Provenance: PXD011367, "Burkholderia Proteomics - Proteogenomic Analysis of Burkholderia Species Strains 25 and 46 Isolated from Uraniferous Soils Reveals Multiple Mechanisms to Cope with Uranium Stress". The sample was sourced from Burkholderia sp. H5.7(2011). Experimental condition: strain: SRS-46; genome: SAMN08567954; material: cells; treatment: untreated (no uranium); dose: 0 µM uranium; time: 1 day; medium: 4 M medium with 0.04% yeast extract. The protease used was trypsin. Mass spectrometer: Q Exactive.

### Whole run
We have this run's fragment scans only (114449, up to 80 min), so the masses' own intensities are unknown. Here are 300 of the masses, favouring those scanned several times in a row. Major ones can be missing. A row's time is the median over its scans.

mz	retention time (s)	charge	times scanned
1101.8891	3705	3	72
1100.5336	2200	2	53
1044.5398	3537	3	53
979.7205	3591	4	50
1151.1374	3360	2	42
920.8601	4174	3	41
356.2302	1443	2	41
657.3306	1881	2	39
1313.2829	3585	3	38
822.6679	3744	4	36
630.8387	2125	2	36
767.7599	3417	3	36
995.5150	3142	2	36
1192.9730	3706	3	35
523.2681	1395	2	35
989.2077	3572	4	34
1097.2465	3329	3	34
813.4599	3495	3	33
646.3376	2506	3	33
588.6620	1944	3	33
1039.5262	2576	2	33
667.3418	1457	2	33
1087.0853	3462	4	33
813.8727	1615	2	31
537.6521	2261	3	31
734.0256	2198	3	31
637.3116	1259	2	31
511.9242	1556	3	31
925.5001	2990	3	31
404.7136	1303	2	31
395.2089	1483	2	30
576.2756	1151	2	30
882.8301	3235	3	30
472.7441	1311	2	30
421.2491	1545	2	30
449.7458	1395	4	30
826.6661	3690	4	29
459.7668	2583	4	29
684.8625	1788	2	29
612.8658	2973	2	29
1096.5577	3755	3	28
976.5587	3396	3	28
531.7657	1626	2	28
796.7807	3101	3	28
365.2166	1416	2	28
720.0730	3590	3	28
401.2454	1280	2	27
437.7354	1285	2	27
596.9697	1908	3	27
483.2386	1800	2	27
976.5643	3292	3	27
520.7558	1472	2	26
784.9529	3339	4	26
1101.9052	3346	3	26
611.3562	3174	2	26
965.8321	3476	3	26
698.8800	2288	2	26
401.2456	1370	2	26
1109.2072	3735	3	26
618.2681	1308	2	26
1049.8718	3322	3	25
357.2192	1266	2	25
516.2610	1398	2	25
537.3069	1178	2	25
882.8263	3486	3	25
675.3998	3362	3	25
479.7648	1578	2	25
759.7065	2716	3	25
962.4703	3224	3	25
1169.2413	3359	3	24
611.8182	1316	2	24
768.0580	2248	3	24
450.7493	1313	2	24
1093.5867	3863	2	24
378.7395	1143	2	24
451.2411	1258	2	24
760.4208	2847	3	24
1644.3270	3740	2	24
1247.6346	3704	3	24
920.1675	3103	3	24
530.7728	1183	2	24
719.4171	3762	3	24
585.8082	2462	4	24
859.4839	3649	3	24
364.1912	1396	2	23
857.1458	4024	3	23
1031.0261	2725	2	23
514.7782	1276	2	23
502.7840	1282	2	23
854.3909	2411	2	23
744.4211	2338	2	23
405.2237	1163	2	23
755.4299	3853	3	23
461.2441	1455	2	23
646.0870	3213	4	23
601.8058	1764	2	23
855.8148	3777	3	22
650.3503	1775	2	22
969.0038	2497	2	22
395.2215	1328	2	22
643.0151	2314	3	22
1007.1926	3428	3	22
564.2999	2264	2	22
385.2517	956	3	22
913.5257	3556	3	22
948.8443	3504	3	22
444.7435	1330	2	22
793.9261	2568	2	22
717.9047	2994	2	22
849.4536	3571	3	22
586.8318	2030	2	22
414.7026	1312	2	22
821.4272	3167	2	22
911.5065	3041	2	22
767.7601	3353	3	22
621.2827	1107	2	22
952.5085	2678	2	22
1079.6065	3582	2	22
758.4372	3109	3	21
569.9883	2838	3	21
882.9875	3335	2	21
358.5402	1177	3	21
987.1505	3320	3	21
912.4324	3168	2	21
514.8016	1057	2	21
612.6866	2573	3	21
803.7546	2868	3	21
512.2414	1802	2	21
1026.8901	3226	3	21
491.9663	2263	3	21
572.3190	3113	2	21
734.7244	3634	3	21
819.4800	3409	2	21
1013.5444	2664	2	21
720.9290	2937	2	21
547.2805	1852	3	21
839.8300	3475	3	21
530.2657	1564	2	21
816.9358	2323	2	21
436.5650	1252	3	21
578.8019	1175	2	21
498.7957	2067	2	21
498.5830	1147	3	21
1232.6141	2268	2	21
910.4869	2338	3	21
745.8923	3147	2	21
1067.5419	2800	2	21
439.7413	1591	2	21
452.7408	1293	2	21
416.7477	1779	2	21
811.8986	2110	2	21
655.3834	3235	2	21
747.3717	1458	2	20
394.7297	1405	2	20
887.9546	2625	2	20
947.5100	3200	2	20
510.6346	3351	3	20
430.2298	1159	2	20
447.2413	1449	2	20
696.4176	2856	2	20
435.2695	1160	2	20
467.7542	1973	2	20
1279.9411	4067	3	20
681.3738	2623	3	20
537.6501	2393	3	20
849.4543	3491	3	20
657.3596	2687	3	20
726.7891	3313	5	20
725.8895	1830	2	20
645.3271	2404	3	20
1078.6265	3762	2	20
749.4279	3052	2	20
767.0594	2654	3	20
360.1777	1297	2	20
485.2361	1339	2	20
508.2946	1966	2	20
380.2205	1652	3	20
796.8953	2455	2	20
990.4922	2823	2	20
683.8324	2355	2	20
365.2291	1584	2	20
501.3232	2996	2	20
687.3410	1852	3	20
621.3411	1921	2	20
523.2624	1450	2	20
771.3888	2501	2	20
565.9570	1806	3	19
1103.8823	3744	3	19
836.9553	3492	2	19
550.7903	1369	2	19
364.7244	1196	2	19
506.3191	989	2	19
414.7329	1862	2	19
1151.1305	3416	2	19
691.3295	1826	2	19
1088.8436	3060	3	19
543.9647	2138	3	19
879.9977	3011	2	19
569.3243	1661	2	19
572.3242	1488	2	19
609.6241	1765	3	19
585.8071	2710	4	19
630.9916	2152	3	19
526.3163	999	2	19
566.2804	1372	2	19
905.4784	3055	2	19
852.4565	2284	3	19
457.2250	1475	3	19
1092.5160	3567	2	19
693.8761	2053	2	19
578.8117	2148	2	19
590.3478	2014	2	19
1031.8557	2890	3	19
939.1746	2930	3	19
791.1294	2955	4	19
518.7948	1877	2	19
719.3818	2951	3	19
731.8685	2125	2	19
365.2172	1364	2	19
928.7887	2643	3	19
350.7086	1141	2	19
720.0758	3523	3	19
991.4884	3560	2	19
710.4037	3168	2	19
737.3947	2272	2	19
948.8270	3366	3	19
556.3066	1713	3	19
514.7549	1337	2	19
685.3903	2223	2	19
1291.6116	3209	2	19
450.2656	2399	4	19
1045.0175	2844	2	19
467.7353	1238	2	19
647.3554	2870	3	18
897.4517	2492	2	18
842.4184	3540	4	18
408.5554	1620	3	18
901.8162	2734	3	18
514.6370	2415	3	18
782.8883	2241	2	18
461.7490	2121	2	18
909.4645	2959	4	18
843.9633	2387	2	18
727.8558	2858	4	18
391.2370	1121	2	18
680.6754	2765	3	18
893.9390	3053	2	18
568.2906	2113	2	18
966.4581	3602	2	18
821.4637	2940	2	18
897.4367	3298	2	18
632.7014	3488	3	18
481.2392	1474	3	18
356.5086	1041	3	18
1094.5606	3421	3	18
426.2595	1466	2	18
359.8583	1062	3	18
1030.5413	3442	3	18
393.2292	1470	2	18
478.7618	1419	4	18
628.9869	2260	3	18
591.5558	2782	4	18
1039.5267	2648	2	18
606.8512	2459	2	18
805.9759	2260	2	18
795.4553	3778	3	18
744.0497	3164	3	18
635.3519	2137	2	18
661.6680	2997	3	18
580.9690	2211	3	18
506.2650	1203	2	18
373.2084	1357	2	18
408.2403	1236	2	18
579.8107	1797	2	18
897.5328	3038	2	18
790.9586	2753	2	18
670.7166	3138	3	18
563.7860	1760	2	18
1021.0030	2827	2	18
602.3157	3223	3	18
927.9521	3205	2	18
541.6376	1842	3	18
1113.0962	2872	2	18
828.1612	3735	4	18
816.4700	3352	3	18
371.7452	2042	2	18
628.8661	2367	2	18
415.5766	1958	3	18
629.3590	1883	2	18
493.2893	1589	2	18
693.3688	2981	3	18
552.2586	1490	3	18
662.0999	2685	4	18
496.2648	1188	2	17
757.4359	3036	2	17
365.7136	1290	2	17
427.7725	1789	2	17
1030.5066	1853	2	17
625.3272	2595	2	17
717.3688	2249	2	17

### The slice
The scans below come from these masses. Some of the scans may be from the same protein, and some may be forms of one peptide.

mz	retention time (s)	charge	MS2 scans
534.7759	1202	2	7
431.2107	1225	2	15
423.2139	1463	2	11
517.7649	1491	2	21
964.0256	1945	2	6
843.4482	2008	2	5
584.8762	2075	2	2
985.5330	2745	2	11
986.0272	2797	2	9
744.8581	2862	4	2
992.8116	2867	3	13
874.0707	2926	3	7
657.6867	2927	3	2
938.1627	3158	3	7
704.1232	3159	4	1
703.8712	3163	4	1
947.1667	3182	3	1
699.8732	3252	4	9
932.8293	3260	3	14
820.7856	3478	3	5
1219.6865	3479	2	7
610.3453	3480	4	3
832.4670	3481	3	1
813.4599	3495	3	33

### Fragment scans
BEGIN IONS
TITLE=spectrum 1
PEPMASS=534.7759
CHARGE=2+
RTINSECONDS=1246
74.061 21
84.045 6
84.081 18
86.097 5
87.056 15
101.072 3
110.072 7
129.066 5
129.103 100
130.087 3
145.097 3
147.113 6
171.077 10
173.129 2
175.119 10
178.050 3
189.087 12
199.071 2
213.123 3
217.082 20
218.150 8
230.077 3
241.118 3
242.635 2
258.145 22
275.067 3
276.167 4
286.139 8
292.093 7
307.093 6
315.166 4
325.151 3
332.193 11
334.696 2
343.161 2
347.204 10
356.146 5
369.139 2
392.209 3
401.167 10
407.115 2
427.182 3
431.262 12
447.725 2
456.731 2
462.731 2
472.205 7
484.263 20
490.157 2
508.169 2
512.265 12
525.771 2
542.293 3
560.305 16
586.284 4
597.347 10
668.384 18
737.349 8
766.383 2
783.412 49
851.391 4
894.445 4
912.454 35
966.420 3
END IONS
Peaks accounted for: 175.119 -> y1, 276.167 -> y2, 347.204 -> y3, 484.263 -> y4, 242.635 -> y4(2+), 597.347 -> y5, 668.384 -> y6, 334.696 -> y6(2+), 783.412 -> y7, 392.209 -> y7(2+), 912.454 -> y8, 456.731 -> y8(2+), 286.139 -> b2, 401.167 -> b3, 472.205 -> b4, 766.383 -> y7-17, 129.103 -> a1, 258.145 -> a2, 525.771 -> p-18(2+), 74.061 -> imm T, 84.045 -> imm E-18, 86.097 -> imm L/I, 110.072 -> imm H
Match: (+57.02)-VEDALHATR (leaning)
Source protein: Chaperonin GroEL (groEL, Q9ZFE0, Burkholderia cepacia), if the peptide is right

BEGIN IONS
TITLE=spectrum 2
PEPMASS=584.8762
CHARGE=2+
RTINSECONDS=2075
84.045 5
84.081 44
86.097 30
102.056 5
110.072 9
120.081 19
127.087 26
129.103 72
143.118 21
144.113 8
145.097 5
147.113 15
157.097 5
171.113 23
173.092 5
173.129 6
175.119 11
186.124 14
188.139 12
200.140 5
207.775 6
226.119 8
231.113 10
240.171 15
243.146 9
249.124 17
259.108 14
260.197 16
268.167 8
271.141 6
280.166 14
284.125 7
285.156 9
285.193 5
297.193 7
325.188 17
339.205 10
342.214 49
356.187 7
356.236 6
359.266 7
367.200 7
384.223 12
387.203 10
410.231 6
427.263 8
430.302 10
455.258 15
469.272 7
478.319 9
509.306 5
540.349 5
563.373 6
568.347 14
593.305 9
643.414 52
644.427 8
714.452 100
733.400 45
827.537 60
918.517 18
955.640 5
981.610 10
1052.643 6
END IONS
Peaks accounted for: 147.113 -> y1, 260.197 -> y2, 359.266 -> y3, 430.302 -> y4, 643.414 -> y7, 714.452 -> y8, 827.537 -> y9, 171.113 -> b2, 342.214 -> b3, 129.103 -> y1-18, 981.610 -> y10-17, 1052.643 -> y11-17, 325.188 -> b3-17, 509.306 -> b5-17, 143.118 -> a2, 157.097 -> int GV, 243.146 -> int AK(+43.01), 285.156 -> int AGGV, 285.193 -> int K(+43.01)L, 84.081 -> imm K-17, 86.097 -> imm L/I
Match: VAK(+43.01)LAGGVAVIK (fairly confident)
Source protein: Chaperonin GroEL (groEL, Q9ZFE0, Burkholderia cepacia)

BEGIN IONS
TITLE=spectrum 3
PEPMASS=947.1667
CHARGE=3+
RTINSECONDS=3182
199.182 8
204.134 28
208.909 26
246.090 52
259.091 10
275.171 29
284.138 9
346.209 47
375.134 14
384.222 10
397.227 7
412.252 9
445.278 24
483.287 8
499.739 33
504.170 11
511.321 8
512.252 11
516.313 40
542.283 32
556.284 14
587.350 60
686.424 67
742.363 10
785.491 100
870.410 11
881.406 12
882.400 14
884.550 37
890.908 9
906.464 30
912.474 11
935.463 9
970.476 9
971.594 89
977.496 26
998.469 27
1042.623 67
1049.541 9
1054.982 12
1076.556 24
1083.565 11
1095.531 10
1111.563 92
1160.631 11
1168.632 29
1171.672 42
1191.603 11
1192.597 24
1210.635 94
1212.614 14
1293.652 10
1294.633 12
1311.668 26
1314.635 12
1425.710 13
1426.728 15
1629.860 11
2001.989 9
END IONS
Peaks accounted for: 204.134 -> y2, 275.171 -> y3, 346.209 -> y4, 445.278 -> y5, 516.313 -> y6, 587.350 -> y7, 686.424 -> y8, 785.491 -> y9, 884.550 -> y10, 971.594 -> y11, 1042.623 -> y12, 1171.672 -> y13, 1629.860 -> y18, 1168.632 -> y24(2+), 246.090 -> b2, 375.134 -> b3, 504.170 -> b4, 870.410 -> b7, 998.469 -> b8, 499.739 -> b8(2+), 1111.563 -> b9, 556.284 -> b9(2+), 1210.635 -> b10, 1311.668 -> b11, 1425.710 -> b12, 1192.597 -> b10-18, 1293.652 -> b11-18, 1294.633 -> b11-17, 890.908 -> b16-17(2+), 970.476 -> a8, 1083.565 -> a9, 259.091 -> int EE
Match: (+43.01)-AMEEPLRQIVTNGGEEASVVVAAVAAGK (leaning)
Source protein: Chaperonin GroEL (groEL, Q9ZFE0, Burkholderia cepacia), if the peptide is right

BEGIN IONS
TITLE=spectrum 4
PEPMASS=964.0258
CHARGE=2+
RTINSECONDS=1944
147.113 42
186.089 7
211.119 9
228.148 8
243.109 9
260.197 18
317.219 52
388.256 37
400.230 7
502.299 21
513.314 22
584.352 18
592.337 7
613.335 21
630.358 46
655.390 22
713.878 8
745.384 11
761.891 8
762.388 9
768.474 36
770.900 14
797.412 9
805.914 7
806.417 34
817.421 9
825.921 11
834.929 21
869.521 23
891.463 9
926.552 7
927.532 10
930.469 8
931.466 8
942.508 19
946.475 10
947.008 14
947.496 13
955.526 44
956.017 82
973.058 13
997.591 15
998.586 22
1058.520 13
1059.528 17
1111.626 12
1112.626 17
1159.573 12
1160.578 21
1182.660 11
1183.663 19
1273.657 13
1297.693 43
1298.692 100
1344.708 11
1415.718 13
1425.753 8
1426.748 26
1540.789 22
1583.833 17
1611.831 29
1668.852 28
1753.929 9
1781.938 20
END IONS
Peaks accounted for: none made
Match: none found

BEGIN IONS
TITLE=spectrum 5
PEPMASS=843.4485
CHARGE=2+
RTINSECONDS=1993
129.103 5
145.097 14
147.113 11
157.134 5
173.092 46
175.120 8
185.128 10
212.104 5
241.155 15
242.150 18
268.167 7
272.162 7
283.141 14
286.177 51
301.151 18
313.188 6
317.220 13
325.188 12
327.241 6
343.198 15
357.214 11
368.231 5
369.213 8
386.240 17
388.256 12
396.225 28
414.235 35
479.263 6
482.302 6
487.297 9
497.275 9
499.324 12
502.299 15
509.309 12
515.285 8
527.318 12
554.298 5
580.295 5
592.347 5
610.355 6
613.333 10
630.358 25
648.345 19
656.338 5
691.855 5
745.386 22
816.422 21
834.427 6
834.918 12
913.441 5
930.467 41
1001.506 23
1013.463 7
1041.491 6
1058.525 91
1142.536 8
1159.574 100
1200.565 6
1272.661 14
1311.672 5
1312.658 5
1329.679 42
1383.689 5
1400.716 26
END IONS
Peaks accounted for: 147.113 -> y1, 317.220 -> y3, 388.256 -> y4, 502.299 -> y5, 630.358 -> y6, 745.386 -> y7, 816.422 -> y8, 930.467 -> y9, 1001.506 -> y10, 1058.525 -> y11, 1159.574 -> y12, 580.295 -> y12(2+), 1272.661 -> y13, 1329.679 -> y14, 1400.716 -> y15, 173.092 -> b2, 286.177 -> b3, 357.214 -> b4, 414.235 -> b5, 527.318 -> b6, 129.103 -> y1-18, 613.333 -> y6-17, 913.441 -> y9-17, 1041.491 -> y11-17, 1142.536 -> y12-17, 1311.672 -> y14-18, 1312.658 -> y14-17, 656.338 -> y14-18(2+), 1383.689 -> y15-17, 691.855 -> y15-18(2+), 268.167 -> b3-18, 396.225 -> b5-18, 509.309 -> b6-18, 610.355 -> b7-18, 145.097 -> a2, 386.240 -> a5, 499.324 -> a6, 157.134 -> int AI-28, 185.128 -> int AI, 242.150 -> int IAG, 272.162 -> int GLT, 313.188 -> int AIAG, 343.198 -> int AGLT
Match: TAIAGLTGANADQNAGIK (confident)
Source protein: Chaperonin GroEL (groEL, Q9ZFE0, Burkholderia cepacia)

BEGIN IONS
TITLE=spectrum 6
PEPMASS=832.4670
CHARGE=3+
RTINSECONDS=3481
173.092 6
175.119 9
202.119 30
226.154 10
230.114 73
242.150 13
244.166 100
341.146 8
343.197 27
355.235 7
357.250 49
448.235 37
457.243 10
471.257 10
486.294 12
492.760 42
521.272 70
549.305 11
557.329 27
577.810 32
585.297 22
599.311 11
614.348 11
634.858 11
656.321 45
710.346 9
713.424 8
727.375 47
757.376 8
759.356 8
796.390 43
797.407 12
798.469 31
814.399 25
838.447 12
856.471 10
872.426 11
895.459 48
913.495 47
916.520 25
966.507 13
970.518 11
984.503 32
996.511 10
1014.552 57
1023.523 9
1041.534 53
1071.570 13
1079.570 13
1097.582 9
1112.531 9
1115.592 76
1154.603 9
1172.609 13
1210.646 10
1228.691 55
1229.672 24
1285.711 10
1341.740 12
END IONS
Peaks accounted for: 244.166 -> y2, 357.250 -> y3, 486.294 -> y4, 557.329 -> y5, 798.469 -> y8, 913.495 -> y9, 1014.552 -> y10, 1115.592 -> y11, 1228.691 -> y12, 1341.740 -> y13, 230.114 -> b2, 343.197 -> b3, 471.257 -> b4, 585.297 -> b5, 727.375 -> b7, 814.399 -> b8, 984.503 -> b10, 1041.534 -> b11, 1154.603 -> b12, 226.154 -> y2-18, 1097.582 -> y11-18, 549.305 -> y11-18(2+), 1210.646 -> y12-18, 710.346 -> b7-17, 796.390 -> b8-18, 895.459 -> b9-18, 966.507 -> b10-18, 1023.523 -> b11-18, 202.119 -> a2, 242.150 -> int LQ, 355.235 -> int AGLL
Match: (+57.02)-TALQNAASVAGLLLTTDAAVAELPK (doubtful)
Source protein: Chaperonin GroEL (groEL, Q9ZFE0, Burkholderia cepacia), if the peptide is right

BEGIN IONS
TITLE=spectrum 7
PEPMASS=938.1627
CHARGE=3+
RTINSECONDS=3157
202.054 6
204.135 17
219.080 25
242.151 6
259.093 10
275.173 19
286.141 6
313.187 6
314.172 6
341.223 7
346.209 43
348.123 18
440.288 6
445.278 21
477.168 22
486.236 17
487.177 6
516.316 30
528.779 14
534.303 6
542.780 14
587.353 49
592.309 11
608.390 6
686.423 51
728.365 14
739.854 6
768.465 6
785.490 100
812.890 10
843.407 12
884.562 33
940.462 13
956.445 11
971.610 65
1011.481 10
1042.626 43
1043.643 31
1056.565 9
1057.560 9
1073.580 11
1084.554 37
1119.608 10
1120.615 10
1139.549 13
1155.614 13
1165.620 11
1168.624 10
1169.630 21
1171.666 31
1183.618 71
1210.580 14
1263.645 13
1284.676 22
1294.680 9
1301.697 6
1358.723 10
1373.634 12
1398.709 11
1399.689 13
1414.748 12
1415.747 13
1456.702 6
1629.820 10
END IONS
Peaks accounted for: 204.135 -> y2, 275.173 -> y3, 346.209 -> y4, 445.278 -> y5, 516.316 -> y6, 587.353 -> y7, 686.423 -> y8, 785.490 -> y9, 884.562 -> y10, 1042.626 -> y12, 1171.666 -> y13, 1414.748 -> y16, 219.080 -> b2, 348.123 -> b3, 477.168 -> b4, 843.407 -> b7, 486.236 -> b8(2+), 1084.554 -> b9, 542.780 -> b9(2+), 1183.618 -> b10, 592.309 -> b10(2+), 1284.676 -> b11, 1398.709 -> b12, 728.365 -> b13(2+), 768.465 -> y9-17, 1165.620 -> b10-18, 812.890 -> b15-17(2+), 956.445 -> b18-17(2+), 242.151 -> int QI, 259.093 -> int EE, 313.187 -> int AAVA, 608.390 -> int PLRQI, 1415.747 -> y16 M+1
Match: AM(+15.99)EEPLRQIVTNGGEEASVVVAAVAAGK (confident)
Source protein: Chaperonin GroEL (groEL, Q9ZFE0, Burkholderia cepacia)

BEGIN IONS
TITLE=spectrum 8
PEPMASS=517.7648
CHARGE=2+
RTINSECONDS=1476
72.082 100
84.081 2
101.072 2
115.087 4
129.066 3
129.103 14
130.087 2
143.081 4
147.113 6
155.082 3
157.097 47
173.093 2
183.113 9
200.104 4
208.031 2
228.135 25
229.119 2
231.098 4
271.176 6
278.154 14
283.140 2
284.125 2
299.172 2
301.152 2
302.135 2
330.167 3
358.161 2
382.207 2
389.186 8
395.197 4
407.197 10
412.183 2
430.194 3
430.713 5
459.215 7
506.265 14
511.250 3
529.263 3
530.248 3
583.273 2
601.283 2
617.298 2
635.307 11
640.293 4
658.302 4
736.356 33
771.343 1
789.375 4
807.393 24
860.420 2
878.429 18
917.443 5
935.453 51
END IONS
Peaks accounted for: 147.113 -> y1, 278.154 -> y2, 407.197 -> y3, 506.265 -> y4, 635.307 -> y5, 736.356 -> y6, 807.393 -> y7, 878.429 -> y8, 935.453 -> y9, 157.097 -> b2, 228.135 -> b3, 299.172 -> b4, 529.263 -> b6, 130.087 -> y1-17, 389.186 -> y3-18, 617.298 -> y5-18, 789.375 -> y7-18, 395.197 -> y7-18(2+), 860.420 -> y8-18, 430.713 -> y8-18(2+), 917.443 -> y9-18, 382.207 -> b5-18, 511.250 -> b6-18, 129.103 -> a2, 271.176 -> a4, 101.072 -> int GA-28, 115.087 -> int AA-28, 129.066 -> int GA, 143.081 -> int AA, 155.082 -> int AT-18, 173.093 -> int AT, 200.104 -> int GAA, 229.119 -> int EV, 231.098 -> int TE, 284.125 -> int ATE-18, 301.152 -> int GAAT, 302.135 -> int ATE, 330.167 -> int TEV, 358.161 -> int EVE, 72.082 -> imm V, 84.081 -> imm K-17
Match: VGAATEVEMK (confident)
Source protein: Chaperonin GroEL (groEL, Q9ZFE0, Burkholderia cepacia)

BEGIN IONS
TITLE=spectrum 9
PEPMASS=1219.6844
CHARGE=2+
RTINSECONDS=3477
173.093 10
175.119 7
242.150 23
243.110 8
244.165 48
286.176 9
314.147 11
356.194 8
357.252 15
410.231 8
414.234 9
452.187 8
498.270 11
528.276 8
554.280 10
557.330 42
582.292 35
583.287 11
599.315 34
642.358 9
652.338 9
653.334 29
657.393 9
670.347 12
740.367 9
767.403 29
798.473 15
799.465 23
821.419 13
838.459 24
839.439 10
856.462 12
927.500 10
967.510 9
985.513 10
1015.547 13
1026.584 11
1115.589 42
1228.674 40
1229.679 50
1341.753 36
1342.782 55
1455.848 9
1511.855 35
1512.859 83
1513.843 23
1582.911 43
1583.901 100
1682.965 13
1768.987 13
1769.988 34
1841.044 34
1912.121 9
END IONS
Peaks accounted for: 244.165 -> y2, 357.252 -> y3, 557.330 -> y5, 798.473 -> y8, 1115.589 -> y11, 1228.674 -> y12, 1341.753 -> y13, 1511.855 -> y15, 1582.911 -> y16, 1768.987 -> y18, 173.093 -> b2, 286.176 -> b3, 414.234 -> b4, 528.276 -> b5, 599.315 -> b6, 670.347 -> b7, 856.462 -> b9, 927.500 -> b10, 582.292 -> b6-17, 652.338 -> b7-18, 653.334 -> b7-17, 740.367 -> b8-17, 839.439 -> b9-17, 642.358 -> a7, 242.150 -> int LQ, 243.110 -> int QN, 314.147 -> int QNA, 356.194 -> int LQN, 1229.679 -> y12 M+1
Match: TALQNAASVAGLLLTTDAAVAELPK (confident)
Source protein: Chaperonin GroEL (groEL, Q9ZFE0, Burkholderia cepacia)

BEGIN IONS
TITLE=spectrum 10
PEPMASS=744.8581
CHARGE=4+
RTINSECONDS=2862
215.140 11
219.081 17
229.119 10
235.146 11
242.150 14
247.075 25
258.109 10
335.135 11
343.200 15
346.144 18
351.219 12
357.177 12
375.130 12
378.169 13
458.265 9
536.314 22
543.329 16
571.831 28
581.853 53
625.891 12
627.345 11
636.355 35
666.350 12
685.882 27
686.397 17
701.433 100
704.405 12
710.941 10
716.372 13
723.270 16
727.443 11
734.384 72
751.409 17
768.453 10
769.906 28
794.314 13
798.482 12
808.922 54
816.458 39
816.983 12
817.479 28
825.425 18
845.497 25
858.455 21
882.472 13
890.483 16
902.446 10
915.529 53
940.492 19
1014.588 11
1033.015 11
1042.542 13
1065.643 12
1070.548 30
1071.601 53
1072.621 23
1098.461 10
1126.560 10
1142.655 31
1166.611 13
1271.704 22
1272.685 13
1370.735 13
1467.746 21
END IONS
Peaks accounted for: 701.433 -> y6, 351.219 -> y6(2+), 816.458 -> y7, 915.529 -> y8, 458.265 -> y8(2+), 1014.588 -> y9, 536.314 -> y10(2+), 1142.655 -> y11, 571.831 -> y11(2+), 1271.704 -> y12, 636.355 -> y12(2+), 685.882 -> y13(2+), 751.409 -> y14(2+), 808.922 -> y15(2+), 858.455 -> y16(2+), 1033.015 -> y19(2+), 335.135 -> b3, 1098.461 -> b11, 627.345 -> y12-18(2+), 375.130 -> b4-17, 723.270 -> b7-17, 794.314 -> b8-17, 219.081 -> int DM-28, 229.119 -> int VE, 247.075 -> int DM, 258.109 -> int EAG, 346.144 -> int VDM, 357.177 -> int VEAG, 378.169 -> int YVD
Match: GNYGYNAATGEYVDMVEAGVVDPTKVTR (confident)
Source protein: Chaperonin GroEL (groEL, Q9ZFE0, Burkholderia cepacia)

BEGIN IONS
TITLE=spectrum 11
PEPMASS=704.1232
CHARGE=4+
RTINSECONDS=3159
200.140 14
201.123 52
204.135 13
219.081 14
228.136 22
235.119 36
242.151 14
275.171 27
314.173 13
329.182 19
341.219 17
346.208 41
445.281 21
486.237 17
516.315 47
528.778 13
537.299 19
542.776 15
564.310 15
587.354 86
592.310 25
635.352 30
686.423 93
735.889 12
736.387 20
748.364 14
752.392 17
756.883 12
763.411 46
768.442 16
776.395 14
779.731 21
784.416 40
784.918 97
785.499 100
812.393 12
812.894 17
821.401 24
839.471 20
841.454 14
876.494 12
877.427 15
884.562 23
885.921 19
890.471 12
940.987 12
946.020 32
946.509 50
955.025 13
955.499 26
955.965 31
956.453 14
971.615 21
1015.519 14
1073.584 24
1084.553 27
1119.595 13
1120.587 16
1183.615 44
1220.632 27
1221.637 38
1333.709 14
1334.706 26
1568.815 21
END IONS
Peaks accounted for: 204.135 -> y2, 275.171 -> y3, 346.208 -> y4, 445.281 -> y5, 516.315 -> y6, 587.354 -> y7, 686.423 -> y8, 785.499 -> y9, 884.562 -> y10, 219.081 -> b2, 486.237 -> b8(2+), 1084.553 -> b9, 542.776 -> b9(2+), 1183.615 -> b10, 592.310 -> b10(2+), 756.883 -> b14(2+), 821.401 -> b15(2+), 885.921 -> b16(2+), 329.182 -> y4-17, 1334.706 -> b12-64, 748.364 -> b14-17(2+), 812.393 -> b15-18(2+), 812.894 -> b15-17(2+), 955.965 -> b18-18(2+), 956.453 -> b18-17(2+), 201.123 -> int VT, 242.151 -> int QI, 341.219 -> int QIV
Match: AM(+15.99)EEPLRQIVTNGGEEASVVVAAVAAGK at M+1 (confident)
Source protein: Chaperonin GroEL (groEL, Q9ZFE0, Burkholderia cepacia)

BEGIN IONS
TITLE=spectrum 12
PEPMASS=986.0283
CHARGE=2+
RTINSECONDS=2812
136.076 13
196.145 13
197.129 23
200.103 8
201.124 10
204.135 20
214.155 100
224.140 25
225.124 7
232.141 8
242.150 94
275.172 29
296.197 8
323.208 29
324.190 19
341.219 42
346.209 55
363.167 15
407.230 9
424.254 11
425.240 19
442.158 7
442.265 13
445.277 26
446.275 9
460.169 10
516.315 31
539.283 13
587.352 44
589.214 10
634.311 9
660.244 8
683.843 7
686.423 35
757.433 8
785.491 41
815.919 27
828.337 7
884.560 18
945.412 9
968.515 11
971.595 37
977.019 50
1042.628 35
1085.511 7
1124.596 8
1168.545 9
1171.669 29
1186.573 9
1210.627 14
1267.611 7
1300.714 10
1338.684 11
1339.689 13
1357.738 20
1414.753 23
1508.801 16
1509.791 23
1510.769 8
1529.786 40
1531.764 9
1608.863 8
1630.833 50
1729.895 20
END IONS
Against scan 7, this peptide measures about 841.42 Da lighter. Shared peaks include that scan's y6, y7, y8, y9, y10, y12, y13 and y16.
Peaks accounted for: 204.135 -> y2, 275.172 -> y3, 346.209 -> y4, 445.277 -> y5, 516.315 -> y6, 587.352 -> y7, 686.423 -> y8, 785.491 -> y9, 884.560 -> y10, 971.595 -> y11, 1042.628 -> y12, 1171.669 -> y13, 1300.714 -> y14, 1357.738 -> y15, 1414.753 -> y16, 1529.786 -> y17, 1630.833 -> y18, 815.919 -> y18(2+), 1729.895 -> y19, 242.150 -> b2, 341.219 -> b3, 442.265 -> b4, 224.140 -> b2-18, 225.124 -> b2-17, 323.208 -> b3-18, 324.190 -> b3-17, 424.254 -> b4-18, 425.240 -> b4-17, 539.283 -> b5-18, 1168.545 -> b12-18, 1267.611 -> b13-18, 214.155 -> a2, 977.019 -> p-18(2+), 200.103 -> int AAG, 201.124 -> int VT
Match: QIVTN(+0.98)GGEEASVVVAAVAAGK (confident)
Source protein: Chaperonin GroEL (groEL, Q9ZFE0, Burkholderia cepacia)

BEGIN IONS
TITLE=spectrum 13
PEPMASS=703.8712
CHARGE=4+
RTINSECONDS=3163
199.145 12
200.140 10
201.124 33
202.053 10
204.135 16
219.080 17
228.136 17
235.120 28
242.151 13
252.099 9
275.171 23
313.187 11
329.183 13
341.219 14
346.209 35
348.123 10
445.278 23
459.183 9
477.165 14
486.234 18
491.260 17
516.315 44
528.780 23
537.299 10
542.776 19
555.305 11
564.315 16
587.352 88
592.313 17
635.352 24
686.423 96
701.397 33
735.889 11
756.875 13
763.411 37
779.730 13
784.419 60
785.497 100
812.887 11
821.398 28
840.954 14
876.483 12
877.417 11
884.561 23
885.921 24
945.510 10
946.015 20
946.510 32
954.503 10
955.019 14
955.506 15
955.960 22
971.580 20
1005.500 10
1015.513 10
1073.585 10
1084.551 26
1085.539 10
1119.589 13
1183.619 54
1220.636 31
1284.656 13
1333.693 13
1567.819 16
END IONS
Same neutral mass as scan 7, in a different charge state and at about the same time. Shared peaks include scan 7's y3, y4, y5, y6, y7, y8, y9 and y10.
Peaks accounted for: 204.135 -> y2, 275.171 -> y3, 346.209 -> y4, 445.278 -> y5, 516.315 -> y6, 587.352 -> y7, 686.423 -> y8, 785.497 -> y9, 884.561 -> y10, 971.580 -> y11, 219.080 -> b2, 348.123 -> b3, 477.165 -> b4, 486.234 -> b8(2+), 1084.551 -> b9, 542.776 -> b9(2+), 1183.619 -> b10, 592.313 -> b10(2+), 1284.656 -> b11, 756.875 -> b14(2+), 821.398 -> b15(2+), 885.921 -> b16(2+), 1333.693 -> b27(2+), 329.183 -> y4-17, 812.887 -> b15-17(2+), 877.417 -> b16-17(2+), 955.960 -> b18-18(2+), 1005.500 -> b19-18(2+), 199.145 -> int VV, 242.151 -> int QI, 313.187 -> int AAVA, 341.219 -> int QIV
Match: AM(+15.99)EEPLRQIVTNGGEEASVVVAAVAAGK (confident)
Source protein: Chaperonin GroEL (groEL, Q9ZFE0, Burkholderia cepacia)
Probably co-isolated: TVQVIPHITNEIQAFIER, charge 3, m/z 703.39; its peaks: 201.124 -> b2, 564.315 -> y4, 635.352 -> y5, 763.411 -> y6, 1119.589 -> y9, 1220.636 -> y10, 1567.819 -> y13

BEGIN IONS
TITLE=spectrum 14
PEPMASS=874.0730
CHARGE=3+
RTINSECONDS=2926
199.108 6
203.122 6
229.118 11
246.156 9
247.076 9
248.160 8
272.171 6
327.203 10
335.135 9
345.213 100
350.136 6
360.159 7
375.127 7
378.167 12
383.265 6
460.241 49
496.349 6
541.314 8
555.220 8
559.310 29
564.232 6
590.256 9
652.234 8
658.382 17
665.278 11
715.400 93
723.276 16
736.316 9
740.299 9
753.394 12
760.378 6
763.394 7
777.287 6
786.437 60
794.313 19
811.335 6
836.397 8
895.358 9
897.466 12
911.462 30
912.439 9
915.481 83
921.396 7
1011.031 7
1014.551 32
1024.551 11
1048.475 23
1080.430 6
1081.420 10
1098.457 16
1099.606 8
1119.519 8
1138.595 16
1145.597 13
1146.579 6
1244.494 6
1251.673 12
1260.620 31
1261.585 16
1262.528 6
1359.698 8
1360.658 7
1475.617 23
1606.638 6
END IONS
Against scan 10, the neutral mass is about 356.21 Da lighter. Recurring here: scan 10's b3 and b11. Moved by the same mass: scan 10's y7 to 460.241 (y4 here), y8 to 559.310 (y5 here), y9 to 658.382 (y6 here), y11 to 786.437 (y8 here), y12 to 915.481 (y9 here).
Peaks accounted for: 248.160 -> y2, 345.213 -> y3, 460.241 -> y4, 559.310 -> y5, 658.382 -> y6, 715.400 -> y7, 786.437 -> y8, 915.481 -> y9, 1014.551 -> y10, 1145.597 -> y11, 1260.620 -> y12, 1359.698 -> y13, 335.135 -> b3, 555.220 -> b5, 740.299 -> b7, 811.335 -> b8, 1098.457 -> b11, 1475.617 -> b14, 1606.638 -> b15, 327.203 -> y3-18, 897.466 -> y9-18, 375.127 -> b4-17, 652.234 -> b6-17, 723.276 -> b7-17, 794.313 -> b8-17, 895.358 -> b9-17, 1080.430 -> b11-18, 1081.420 -> b11-17, 1244.494 -> b12-17, 199.108 -> int PT, 229.118 -> int VE, 247.076 -> int DM, 350.136 -> int GEY, 360.159 -> int MVE, 378.167 -> int YVD
Match: GNYGYNAATGEYVDMVEAGVVDPTK (confident)
Source protein: Chaperonin GroEL (groEL, Q9ZFE0, Burkholderia cepacia)

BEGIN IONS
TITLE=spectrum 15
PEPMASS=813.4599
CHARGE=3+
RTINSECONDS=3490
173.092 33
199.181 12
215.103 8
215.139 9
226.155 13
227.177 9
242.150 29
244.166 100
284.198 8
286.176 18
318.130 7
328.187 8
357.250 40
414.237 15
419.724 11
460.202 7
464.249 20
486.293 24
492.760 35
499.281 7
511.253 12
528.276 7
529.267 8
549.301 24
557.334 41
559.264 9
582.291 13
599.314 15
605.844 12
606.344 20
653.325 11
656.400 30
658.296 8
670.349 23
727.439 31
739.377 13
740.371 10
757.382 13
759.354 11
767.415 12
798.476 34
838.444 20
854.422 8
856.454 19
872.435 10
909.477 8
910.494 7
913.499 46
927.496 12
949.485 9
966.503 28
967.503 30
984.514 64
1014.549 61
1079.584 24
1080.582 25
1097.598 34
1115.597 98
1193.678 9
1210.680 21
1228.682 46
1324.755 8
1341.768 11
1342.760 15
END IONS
The same neutral mass as scan 9, in a different charge state and at about the same time. The peaks in common include that scan's b10, y2, y3, y5, y8, y11, y12 and y13.
Peaks accounted for: 244.166 -> y2, 357.250 -> y3, 486.293 -> y4, 557.334 -> y5, 656.400 -> y6, 727.439 -> y7, 798.476 -> y8, 913.499 -> y9, 1014.549 -> y10, 1115.597 -> y11, 1228.682 -> y12, 1341.768 -> y13, 173.092 -> b2, 286.176 -> b3, 414.237 -> b4, 528.276 -> b5, 599.314 -> b6, 670.349 -> b7, 757.382 -> b8, 856.454 -> b9, 927.496 -> b10, 984.514 -> b11, 1097.598 -> b12, 1210.680 -> b13, 226.155 -> y2-18, 549.301 -> y11-18(2+), 605.844 -> y12-18(2+), 511.253 -> b5-17, 582.291 -> b6-17, 653.325 -> b7-17, 739.377 -> b8-18, 838.444 -> b9-18, 909.477 -> b10-18, 966.503 -> b11-18, 1079.584 -> b12-18, 1080.582 -> b12-17, 199.181 -> int LL-28, 215.139 -> int LT, 227.177 -> int LL, 242.150 -> int LQ, 284.198 -> int GLL, 318.130 -> int TTD, 967.503 -> b11-18 M+1, 1342.760 -> y13 M+1
Match: TALQNAASVAGLLLTTDAAVAELPK (confident)
Source protein: Chaperonin GroEL (groEL, Q9ZFE0, Burkholderia cepacia)

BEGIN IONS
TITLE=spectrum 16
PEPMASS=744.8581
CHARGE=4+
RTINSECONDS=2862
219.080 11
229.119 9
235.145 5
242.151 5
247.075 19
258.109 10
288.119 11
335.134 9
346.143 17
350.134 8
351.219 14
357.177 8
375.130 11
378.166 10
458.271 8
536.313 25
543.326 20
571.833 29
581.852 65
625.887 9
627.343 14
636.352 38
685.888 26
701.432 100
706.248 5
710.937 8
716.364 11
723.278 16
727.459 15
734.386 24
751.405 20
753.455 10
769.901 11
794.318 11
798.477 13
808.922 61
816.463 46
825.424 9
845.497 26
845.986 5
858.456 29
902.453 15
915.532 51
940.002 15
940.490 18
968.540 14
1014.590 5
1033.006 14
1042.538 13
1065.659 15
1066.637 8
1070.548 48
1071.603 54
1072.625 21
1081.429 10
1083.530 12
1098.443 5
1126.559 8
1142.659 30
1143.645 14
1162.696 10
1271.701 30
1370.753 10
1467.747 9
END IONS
Same precursor as scan 10 and at about the same time. Shared peaks include scan 10's y11(2+), y12, y12(2+), y13(2+), y14(2+), y15(2+), y16(2+) and y19(2+).
Peaks accounted for: 701.432 -> y6, 351.219 -> y6(2+), 816.463 -> y7, 915.532 -> y8, 458.271 -> y8(2+), 1014.590 -> y9, 1071.603 -> y10, 536.313 -> y10(2+), 1142.659 -> y11, 571.833 -> y11(2+), 1271.701 -> y12, 636.352 -> y12(2+), 1370.753 -> y13, 685.888 -> y13(2+), 751.405 -> y14(2+), 808.922 -> y15(2+), 858.456 -> y16(2+), 940.002 -> y17(2+), 1033.006 -> y19(2+), 1083.530 -> y20(2+), 335.134 -> b3, 1098.443 -> b11, 627.343 -> y12-18(2+), 375.130 -> b4-17, 723.278 -> b7-17, 794.318 -> b8-17, 1081.429 -> b11-17, 219.080 -> int DM-28, 229.119 -> int VE, 247.075 -> int DM, 258.109 -> int EAG, 288.119 -> int TGE, 346.143 -> int VDM, 350.134 -> int GEY, 357.177 -> int VEAG, 378.166 -> int YVD
Match: GNYGYNAATGEYVDMVEAGVVDPTKVTR (confident)
Source protein: Chaperonin GroEL (groEL, Q9ZFE0, Burkholderia cepacia)

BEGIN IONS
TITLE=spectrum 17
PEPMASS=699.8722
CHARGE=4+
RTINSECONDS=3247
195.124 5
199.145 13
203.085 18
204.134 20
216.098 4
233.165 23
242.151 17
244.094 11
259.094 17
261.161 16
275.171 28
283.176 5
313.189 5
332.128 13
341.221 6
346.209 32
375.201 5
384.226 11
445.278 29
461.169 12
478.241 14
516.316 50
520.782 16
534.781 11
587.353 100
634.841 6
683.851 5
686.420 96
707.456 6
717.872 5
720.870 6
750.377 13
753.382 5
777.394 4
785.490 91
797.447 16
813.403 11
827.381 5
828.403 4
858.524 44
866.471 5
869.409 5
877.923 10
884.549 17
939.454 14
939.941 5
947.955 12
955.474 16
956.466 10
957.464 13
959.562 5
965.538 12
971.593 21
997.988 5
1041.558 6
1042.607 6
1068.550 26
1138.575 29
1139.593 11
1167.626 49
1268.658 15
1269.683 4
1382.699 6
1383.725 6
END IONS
Against scan 13, the neutral mass is about 16.00 Da lighter. Shared peaks include that scan's y4, y5, y6, y7, y8, y9, y10 and y11. Shifted by that mass, divided by the ion's charge: scan 13's b2 to 203.085, b3 to 332.128, b4 to 461.169, b8(2+) to 478.241, b9 to 1068.550.
Peaks accounted for: 204.134 -> y2, 275.171 -> y3, 346.209 -> y4, 445.278 -> y5, 516.316 -> y6, 587.353 -> y7, 686.420 -> y8, 785.490 -> y9, 884.549 -> y10, 971.593 -> y11, 203.085 -> b2, 332.128 -> b3, 461.169 -> b4, 955.474 -> b8, 478.241 -> b8(2+), 1068.550 -> b9, 534.781 -> b9(2+), 1167.626 -> b10, 1268.658 -> b11, 634.841 -> b11(2+), 1382.699 -> b12, 813.403 -> b15(2+), 877.923 -> b16(2+), 869.409 -> b16-17(2+), 947.955 -> b18-18(2+), 997.988 -> b19-17(2+), 199.145 -> int VV, 216.098 -> int TN, 242.151 -> int QI, 244.094 -> int GGE, 259.094 -> int EE, 313.189 -> int AAVA, 341.221 -> int QIV, 707.456 -> int PLRQIV
Match: AMEEPLRQIVTNGGEEASVVVAAVAAGK (confident)
Source protein: Chaperonin GroEL (groEL, Q9ZFE0, Burkholderia cepacia)

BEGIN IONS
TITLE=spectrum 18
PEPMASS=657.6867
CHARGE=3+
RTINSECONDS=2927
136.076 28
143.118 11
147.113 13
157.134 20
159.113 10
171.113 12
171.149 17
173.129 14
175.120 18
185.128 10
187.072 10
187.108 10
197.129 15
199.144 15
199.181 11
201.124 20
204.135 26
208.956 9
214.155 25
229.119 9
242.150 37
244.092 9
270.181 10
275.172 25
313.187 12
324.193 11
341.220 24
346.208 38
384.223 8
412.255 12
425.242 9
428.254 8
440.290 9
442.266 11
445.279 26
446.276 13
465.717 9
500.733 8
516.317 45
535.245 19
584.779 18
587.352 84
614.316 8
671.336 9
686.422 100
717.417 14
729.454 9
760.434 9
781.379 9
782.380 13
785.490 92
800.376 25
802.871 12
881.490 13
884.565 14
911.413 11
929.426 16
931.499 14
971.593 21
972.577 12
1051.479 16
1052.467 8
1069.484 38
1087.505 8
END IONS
The same neutral mass as scan 12, at another charge, but 2 min later. Shared peaks include that scan's y4, y5, y6, y7, y8, y9, y10 and y11.
Peaks accounted for: 147.113 -> y1, 204.135 -> y2, 275.172 -> y3, 346.208 -> y4, 445.279 -> y5, 516.317 -> y6, 587.352 -> y7, 686.422 -> y8, 785.490 -> y9, 884.565 -> y10, 971.593 -> y11, 242.150 -> b2, 341.220 -> b3, 442.266 -> b4, 614.316 -> b6, 671.336 -> b7, 800.376 -> b8, 929.426 -> b9, 187.108 -> y2-17, 428.254 -> y5-17, 324.193 -> b3-17, 425.242 -> b4-17, 911.413 -> b9-18, 1069.484 -> b11-18, 214.155 -> a2, 143.118 -> int VA-28, 171.113 -> int VA, 171.149 -> int VV-28, 173.129 -> int VT-28, 187.072 -> int GE, 199.144 -> int VV, 201.124 -> int VT, 244.092 -> int GGE, 270.181 -> int VVA, 313.187 -> int AAVA
Match: QIVTN(+0.98)GGEEASVVVAAVAAGK (fairly confident)
Source protein: Chaperonin GroEL (groEL, Q9ZFE0, Burkholderia cepacia)

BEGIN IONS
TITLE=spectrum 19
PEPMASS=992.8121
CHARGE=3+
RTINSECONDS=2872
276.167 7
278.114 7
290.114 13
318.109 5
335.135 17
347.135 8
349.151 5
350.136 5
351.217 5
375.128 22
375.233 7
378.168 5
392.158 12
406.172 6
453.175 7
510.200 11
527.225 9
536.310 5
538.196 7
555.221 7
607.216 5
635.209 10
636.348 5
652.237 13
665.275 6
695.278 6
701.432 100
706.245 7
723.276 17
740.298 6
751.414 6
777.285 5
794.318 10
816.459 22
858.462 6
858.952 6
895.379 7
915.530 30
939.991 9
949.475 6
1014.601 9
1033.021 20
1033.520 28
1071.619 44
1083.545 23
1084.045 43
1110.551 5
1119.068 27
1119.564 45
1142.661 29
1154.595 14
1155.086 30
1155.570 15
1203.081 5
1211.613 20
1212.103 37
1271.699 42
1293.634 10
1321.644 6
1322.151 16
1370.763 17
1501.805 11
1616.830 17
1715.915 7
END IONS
The same neutral mass as scan 10, in a different charge state and at about the same time. Shared peaks include that scan's y9, y10(2+), y11, y12, y12(2+), y14(2+), y16(2+) and y19(2+).
Peaks accounted for: 276.167 -> y2, 375.233 -> y3, 701.432 -> y6, 351.217 -> y6(2+), 816.459 -> y7, 915.530 -> y8, 1014.601 -> y9, 1071.619 -> y10, 536.310 -> y10(2+), 1142.661 -> y11, 1271.699 -> y12, 636.348 -> y12(2+), 1370.763 -> y13, 1501.805 -> y14, 751.414 -> y14(2+), 1616.830 -> y15, 1715.915 -> y16, 858.462 -> y16(2+), 939.991 -> y17(2+), 1033.021 -> y19(2+), 1083.545 -> y20(2+), 1119.068 -> y21(2+), 1154.595 -> y22(2+), 1211.613 -> y23(2+), 1321.644 -> y25(2+), 335.135 -> b3, 392.158 -> b4, 555.221 -> b5, 740.298 -> b7, 1110.551 -> y21-17(2+), 1203.081 -> y23-17(2+), 318.109 -> b3-17, 375.128 -> b4-17, 538.196 -> b5-17, 652.237 -> b6-17, 723.276 -> b7-17, 794.318 -> b8-17, 527.225 -> a5, 278.114 -> int NY, 349.151 -> int YNA, 350.136 -> int GEY, 378.168 -> int YVD, 406.172 -> int GYNA, 1033.520 -> y19(2+) M+1, 1084.045 -> y20(2+) M+1, 1119.564 -> y21(2+) M+1, 1322.151 -> y25(2+) M+1
Match: GNYGYNAATGEYVDMVEAGVVDPTKVTR (confident)
Source protein: Chaperonin GroEL (groEL, Q9ZFE0, Burkholderia cepacia)

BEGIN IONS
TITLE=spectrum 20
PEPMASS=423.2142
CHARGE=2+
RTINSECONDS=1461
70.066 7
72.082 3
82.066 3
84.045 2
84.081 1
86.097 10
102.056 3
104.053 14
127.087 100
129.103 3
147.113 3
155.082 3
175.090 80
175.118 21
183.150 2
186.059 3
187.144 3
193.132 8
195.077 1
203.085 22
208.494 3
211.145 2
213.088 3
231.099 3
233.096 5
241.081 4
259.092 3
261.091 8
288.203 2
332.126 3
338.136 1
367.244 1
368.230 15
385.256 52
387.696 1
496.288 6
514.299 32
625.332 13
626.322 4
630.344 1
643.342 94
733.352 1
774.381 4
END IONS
Peaks accounted for: 175.118 -> y1, 288.203 -> y2, 385.256 -> y3, 514.299 -> y4, 643.342 -> y5, 774.381 -> y6, 387.696 -> y6(2+), 203.085 -> b2, 332.126 -> b3, 367.244 -> y3-18, 368.230 -> y3-17, 496.288 -> y4-18, 625.332 -> y5-18, 626.322 -> y5-17, 175.090 -> a2, 183.150 -> int PL-28, 211.145 -> int PL, 231.099 -> int EE-28, 233.096 -> int ME-28, 241.081 -> int EE-18, 259.092 -> int EE, 261.091 -> int ME, 70.066 -> imm P, 84.045 -> imm E-18, 86.097 -> imm L/I, 102.056 -> imm E, 104.053 -> imm M
Match: AMEEPLR (confident)
Source protein: Chaperonin GroEL (groEL, Q9ZFE0, Burkholderia cepacia)

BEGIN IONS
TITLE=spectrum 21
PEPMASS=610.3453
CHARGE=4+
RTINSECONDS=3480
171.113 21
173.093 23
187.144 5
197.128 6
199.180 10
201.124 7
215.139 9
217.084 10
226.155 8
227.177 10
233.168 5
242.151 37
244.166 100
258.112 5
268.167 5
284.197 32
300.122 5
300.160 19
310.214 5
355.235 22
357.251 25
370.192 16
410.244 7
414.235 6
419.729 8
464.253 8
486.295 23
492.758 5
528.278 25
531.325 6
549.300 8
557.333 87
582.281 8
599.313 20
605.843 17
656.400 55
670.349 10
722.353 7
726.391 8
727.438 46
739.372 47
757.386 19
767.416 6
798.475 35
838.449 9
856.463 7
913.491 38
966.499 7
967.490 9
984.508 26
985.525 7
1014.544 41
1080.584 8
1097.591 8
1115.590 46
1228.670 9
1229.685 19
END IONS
Same neutral mass as scan 9, in a different charge state and at about the same time. Shared peaks include scan 9's b7, b9, y2, y3, y5, y8, y11 and y12.
Peaks accounted for: 244.166 -> y2, 357.251 -> y3, 486.295 -> y4, 557.333 -> y5, 656.400 -> y6, 727.438 -> y7, 798.475 -> y8, 913.491 -> y9, 1014.544 -> y10, 1115.590 -> y11, 1228.670 -> y12, 173.093 -> b2, 414.235 -> b4, 528.278 -> b5, 599.313 -> b6, 670.349 -> b7, 757.386 -> b8, 856.463 -> b9, 984.508 -> b11, 1097.591 -> b12, 226.155 -> y2-18, 549.300 -> y11-18(2+), 268.167 -> b3-18, 582.281 -> b6-17, 739.372 -> b8-18, 838.449 -> b9-18, 966.499 -> b11-18, 967.490 -> b11-17, 1080.584 -> b12-17, 605.843 -> p-18(4+), 171.113 -> int VA, 187.144 -> int LT-28, 197.128 -> int LT-18, 199.180 -> int LL-28, 215.139 -> int LT, 217.084 -> int TD, 227.177 -> int LL, 242.151 -> int LQ, 284.197 -> int GLL, 355.235 -> int AGLL
Match: TALQNAASVAGLLLTTDAAVAELPK (confident)
Source protein: Chaperonin GroEL (groEL, Q9ZFE0, Burkholderia cepacia)

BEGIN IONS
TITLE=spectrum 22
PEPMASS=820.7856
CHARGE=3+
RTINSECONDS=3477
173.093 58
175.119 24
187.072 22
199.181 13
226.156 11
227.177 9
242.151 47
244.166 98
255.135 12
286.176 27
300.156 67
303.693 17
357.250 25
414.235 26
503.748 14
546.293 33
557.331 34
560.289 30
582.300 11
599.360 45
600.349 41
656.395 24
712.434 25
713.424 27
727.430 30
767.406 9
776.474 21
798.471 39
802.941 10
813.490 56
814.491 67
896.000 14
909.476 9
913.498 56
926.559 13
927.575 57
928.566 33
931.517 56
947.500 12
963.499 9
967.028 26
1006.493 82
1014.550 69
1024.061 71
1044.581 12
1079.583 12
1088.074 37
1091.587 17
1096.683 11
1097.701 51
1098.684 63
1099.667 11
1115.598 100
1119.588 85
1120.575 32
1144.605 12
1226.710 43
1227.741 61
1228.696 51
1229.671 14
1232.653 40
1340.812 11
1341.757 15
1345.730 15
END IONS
Peaks accounted for: none made
Match: no peptide assigned

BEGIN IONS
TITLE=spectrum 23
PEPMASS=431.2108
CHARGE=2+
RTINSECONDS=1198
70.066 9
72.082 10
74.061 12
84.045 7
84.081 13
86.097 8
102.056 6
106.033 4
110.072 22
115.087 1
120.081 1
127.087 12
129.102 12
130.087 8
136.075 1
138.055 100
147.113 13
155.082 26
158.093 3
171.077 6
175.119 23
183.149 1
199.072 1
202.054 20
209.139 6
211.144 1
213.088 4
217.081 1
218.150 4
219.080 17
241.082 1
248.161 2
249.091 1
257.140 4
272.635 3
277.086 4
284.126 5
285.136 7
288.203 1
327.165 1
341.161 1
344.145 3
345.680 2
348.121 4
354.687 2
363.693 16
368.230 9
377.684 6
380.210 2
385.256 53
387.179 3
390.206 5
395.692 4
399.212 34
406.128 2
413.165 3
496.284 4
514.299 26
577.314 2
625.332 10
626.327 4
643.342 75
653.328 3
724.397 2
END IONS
Against scan 20, this peptide measures about 15.99 Da heavier. The peaks in common include that scan's y1, y2, y3, y4 and y5. Shifted by that mass, divided by the ion's charge: that scan's b2 to 219.080, b3 to 348.121, y6(2+) to 395.692.
Peaks accounted for: 175.119 -> y1, 288.203 -> y2, 385.256 -> y3, 514.299 -> y4, 643.342 -> y5, 395.692 -> y6(2+), 219.080 -> b2, 348.121 -> b3, 158.093 -> y1-17, 368.230 -> y3-17, 496.284 -> y4-18, 625.332 -> y5-18, 363.693 -> y6-64(2+), 387.179 -> y6-17(2+), 155.082 -> b2-64, 284.126 -> b3-64, 413.165 -> b4-64, 399.212 -> p-64(2+), 406.128 -> int M(+15.99)EE, 70.066 -> imm P, 84.045 -> imm E-18, 86.097 -> imm L/I, 102.056 -> imm E
Match: AM(+15.99)EEPLR (confident)
Source protein: Chaperonin GroEL (groEL, Q9ZFE0, Burkholderia cepacia)

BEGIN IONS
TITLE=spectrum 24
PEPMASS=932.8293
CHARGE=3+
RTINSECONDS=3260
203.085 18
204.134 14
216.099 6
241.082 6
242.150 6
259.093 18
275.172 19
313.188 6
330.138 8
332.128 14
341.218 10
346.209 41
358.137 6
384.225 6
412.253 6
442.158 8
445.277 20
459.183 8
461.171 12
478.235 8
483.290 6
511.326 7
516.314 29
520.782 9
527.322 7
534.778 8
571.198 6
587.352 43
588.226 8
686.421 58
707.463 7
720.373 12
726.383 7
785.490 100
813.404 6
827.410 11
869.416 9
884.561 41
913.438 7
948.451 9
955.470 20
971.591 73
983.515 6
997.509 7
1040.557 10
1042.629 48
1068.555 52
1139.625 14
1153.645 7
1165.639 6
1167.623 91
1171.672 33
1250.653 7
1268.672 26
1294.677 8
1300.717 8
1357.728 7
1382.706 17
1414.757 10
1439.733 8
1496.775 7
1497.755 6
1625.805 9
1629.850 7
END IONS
The same neutral mass as scan 17, at another charge and at about the same time. Recurring here: that scan's y4, y5, y6, y7, y8, y9, y10 and y11.
Peaks accounted for: 204.134 -> y2, 275.172 -> y3, 346.209 -> y4, 445.277 -> y5, 516.314 -> y6, 587.352 -> y7, 686.421 -> y8, 785.490 -> y9, 884.561 -> y10, 971.591 -> y11, 1042.629 -> y12, 1171.672 -> y13, 1300.717 -> y14, 1357.728 -> y15, 1414.757 -> y16, 1629.850 -> y18, 203.085 -> b2, 332.128 -> b3, 461.171 -> b4, 827.410 -> b7, 955.470 -> b8, 478.235 -> b8(2+), 1068.555 -> b9, 534.778 -> b9(2+), 1167.623 -> b10, 1268.672 -> b11, 1382.706 -> b12, 1439.733 -> b13, 720.373 -> b13(2+), 1625.805 -> b15, 813.404 -> b15(2+), 913.438 -> b17(2+), 1250.653 -> b11-18, 869.416 -> b16-17(2+), 948.451 -> b18-17(2+), 1040.557 -> a9, 1139.625 -> a10, 216.099 -> int TN, 241.082 -> int EE-18, 242.150 -> int QI, 259.093 -> int EE, 313.188 -> int AAVA, 341.218 -> int QIV, 358.137 -> int NGGE
Match: AMEEPLRQIVTNGGEEASVVVAAVAAGK (confident)
Source protein: Chaperonin GroEL (groEL, Q9ZFE0, Burkholderia cepacia)

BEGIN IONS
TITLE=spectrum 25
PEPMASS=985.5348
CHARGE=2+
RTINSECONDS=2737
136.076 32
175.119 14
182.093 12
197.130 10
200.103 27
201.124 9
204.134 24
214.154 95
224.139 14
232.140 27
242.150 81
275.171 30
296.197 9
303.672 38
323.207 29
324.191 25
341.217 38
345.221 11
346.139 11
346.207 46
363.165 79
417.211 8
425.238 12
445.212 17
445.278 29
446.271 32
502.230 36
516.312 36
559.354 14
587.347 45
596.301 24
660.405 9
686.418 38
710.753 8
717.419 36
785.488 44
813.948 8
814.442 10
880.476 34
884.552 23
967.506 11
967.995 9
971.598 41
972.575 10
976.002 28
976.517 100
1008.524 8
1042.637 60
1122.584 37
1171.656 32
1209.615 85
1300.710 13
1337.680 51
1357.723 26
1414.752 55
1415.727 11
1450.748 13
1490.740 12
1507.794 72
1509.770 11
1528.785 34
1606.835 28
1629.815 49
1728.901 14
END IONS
Compared with scan 18, this peptide measures about 0.98 Da lighter. Shared peaks include scan 18's y4, y5, y6, y7, y8, y9, y10 and y11.
Peaks accounted for: 204.134 -> y2, 275.171 -> y3, 346.207 -> y4, 445.278 -> y5, 516.312 -> y6, 587.347 -> y7, 686.418 -> y8, 785.488 -> y9, 884.552 -> y10, 971.598 -> y11, 1042.637 -> y12, 1171.656 -> y13, 1300.710 -> y14, 1357.723 -> y15, 1414.752 -> y16, 1528.785 -> y17, 1629.815 -> y18, 1728.901 -> y19, 242.150 -> b2, 341.217 -> b3, 224.139 -> b2-18, 323.207 -> b3-18, 324.191 -> b3-17, 425.238 -> b4-17, 596.301 -> b6-17, 1507.794 -> b16-18, 1606.835 -> b17-18, 214.154 -> a2, 976.517 -> p-18(2+), 201.124 -> int VT
Match: QIVTNGGEEASVVVAAVAAGK (confident)
Source protein: Chaperonin GroEL (groEL, Q9ZFE0, Burkholderia cepacia)
Probably co-isolated: QAYVGLDSDRFGTLTLGR, charge 2, m/z 985.02; its peaks: 175.119 -> y1, 200.103 -> b2, 232.140 -> y2, 345.221 -> y3, 363.165 -> b3, 446.271 -> y4, 559.354 -> y5, 660.405 -> y6, 717.419 -> y7, 1337.680 -> y12

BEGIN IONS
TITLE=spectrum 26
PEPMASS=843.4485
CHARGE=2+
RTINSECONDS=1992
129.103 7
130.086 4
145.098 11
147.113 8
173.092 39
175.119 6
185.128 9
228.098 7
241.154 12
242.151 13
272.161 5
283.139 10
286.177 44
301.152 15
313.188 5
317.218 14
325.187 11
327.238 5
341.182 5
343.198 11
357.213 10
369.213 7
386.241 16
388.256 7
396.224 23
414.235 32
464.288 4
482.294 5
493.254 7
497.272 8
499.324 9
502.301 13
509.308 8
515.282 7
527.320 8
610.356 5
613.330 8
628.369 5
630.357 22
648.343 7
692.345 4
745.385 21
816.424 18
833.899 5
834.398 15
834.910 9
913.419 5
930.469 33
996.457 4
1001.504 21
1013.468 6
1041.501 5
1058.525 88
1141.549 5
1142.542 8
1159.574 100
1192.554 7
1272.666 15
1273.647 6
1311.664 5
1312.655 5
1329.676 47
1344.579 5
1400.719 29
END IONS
Same precursor as scan 5 and at about the same time. Shared peaks include scan 5's y8, y9, y10, y11, y12, y13, y14 and y15.
Peaks accounted for: 147.113 -> y1, 317.218 -> y3, 388.256 -> y4, 502.301 -> y5, 630.357 -> y6, 745.385 -> y7, 816.424 -> y8, 930.469 -> y9, 1001.504 -> y10, 1058.525 -> y11, 1159.574 -> y12, 1272.666 -> y13, 1329.676 -> y14, 1400.719 -> y15, 173.092 -> b2, 286.177 -> b3, 357.213 -> b4, 414.235 -> b5, 527.320 -> b6, 628.369 -> b7, 129.103 -> y1-18, 130.086 -> y1-17, 613.330 -> y6-17, 1041.501 -> y11-17, 1142.542 -> y12-17, 1311.664 -> y14-18, 1312.655 -> y14-17, 692.345 -> y15-17(2+), 396.224 -> b5-18, 509.308 -> b6-18, 610.356 -> b7-18, 145.098 -> a2, 386.241 -> a5, 499.324 -> a6, 185.128 -> int AI, 242.151 -> int IAG, 272.161 -> int GLT, 313.188 -> int AIAG, 343.198 -> int AGLT
Match: TAIAGLTGANADQNAGIK (confident)
Source protein: Chaperonin GroEL (groEL, Q9ZFE0, Burkholderia cepacia)

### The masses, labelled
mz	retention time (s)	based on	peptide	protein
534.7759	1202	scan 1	(+57.02)-VEDALHATR (uncertain)	groEL, if the peptide is right
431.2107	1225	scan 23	AM(+15.99)EEPLR	groEL
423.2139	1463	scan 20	AMEEPLR	groEL
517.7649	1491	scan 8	VGAATEVEMK	groEL
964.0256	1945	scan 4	unknown	-
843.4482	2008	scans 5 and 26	TAIAGLTGANADQNAGIK	groEL
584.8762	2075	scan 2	VAK(+43.01)LAGGVAVIK	groEL
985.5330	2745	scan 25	QIVTNGGEEASVVVAAVAAGK	groEL
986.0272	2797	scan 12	QIVTN(+0.98)GGEEASVVVAAVAAGK	groEL
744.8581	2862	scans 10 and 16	GNYGYNAATGEYVDMVEAGVVDPTKVTR	groEL
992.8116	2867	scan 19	GNYGYNAATGEYVDMVEAGVVDPTKVTR	groEL
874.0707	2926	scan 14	GNYGYNAATGEYVDMVEAGVVDPTK	groEL
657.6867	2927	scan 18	QIVTN(+0.98)GGEEASVVVAAVAAGK	groEL
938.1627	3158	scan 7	AM(+15.99)EEPLRQIVTNGGEEASVVVAAVAAGK	groEL
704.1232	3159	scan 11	AM(+15.99)EEPLRQIVTNGGEEASVVVAAVAAGK at M+1	groEL
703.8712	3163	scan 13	AM(+15.99)EEPLRQIVTNGGEEASVVVAAVAAGK	groEL
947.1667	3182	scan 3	(+43.01)-AMEEPLRQIVTNGGEEASVVVAAVAAGK (uncertain)	groEL, if the peptide is right
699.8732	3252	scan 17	AMEEPLRQIVTNGGEEASVVVAAVAAGK	groEL
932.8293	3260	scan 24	AMEEPLRQIVTNGGEEASVVVAAVAAGK	groEL
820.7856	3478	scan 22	unknown	-
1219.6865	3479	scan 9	TALQNAASVAGLLLTTDAAVAELPK	groEL
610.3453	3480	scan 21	TALQNAASVAGLLLTTDAAVAELPK	groEL
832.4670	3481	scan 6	(+57.02)-TALQNAASVAGLLLTTDAAVAELPK (only a guess)	groEL, if the peptide is right
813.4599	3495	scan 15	TALQNAASVAGLLLTTDAAVAELPK	groEL

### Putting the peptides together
- Scans 2, 5, 7, 8, 9, 10, 11, 12, 13, 14, 15, 16, 17, 18, 19, 20, 21, 23, 24, 25 and 26: 9 peptides of Chaperonin GroEL (groEL, Q9ZFE0, Burkholderia cepacia). These scans cover residues 369-390, 424-441 and 446-526 of its 546 residues. Scans 1, 3 and 6 may belong here too.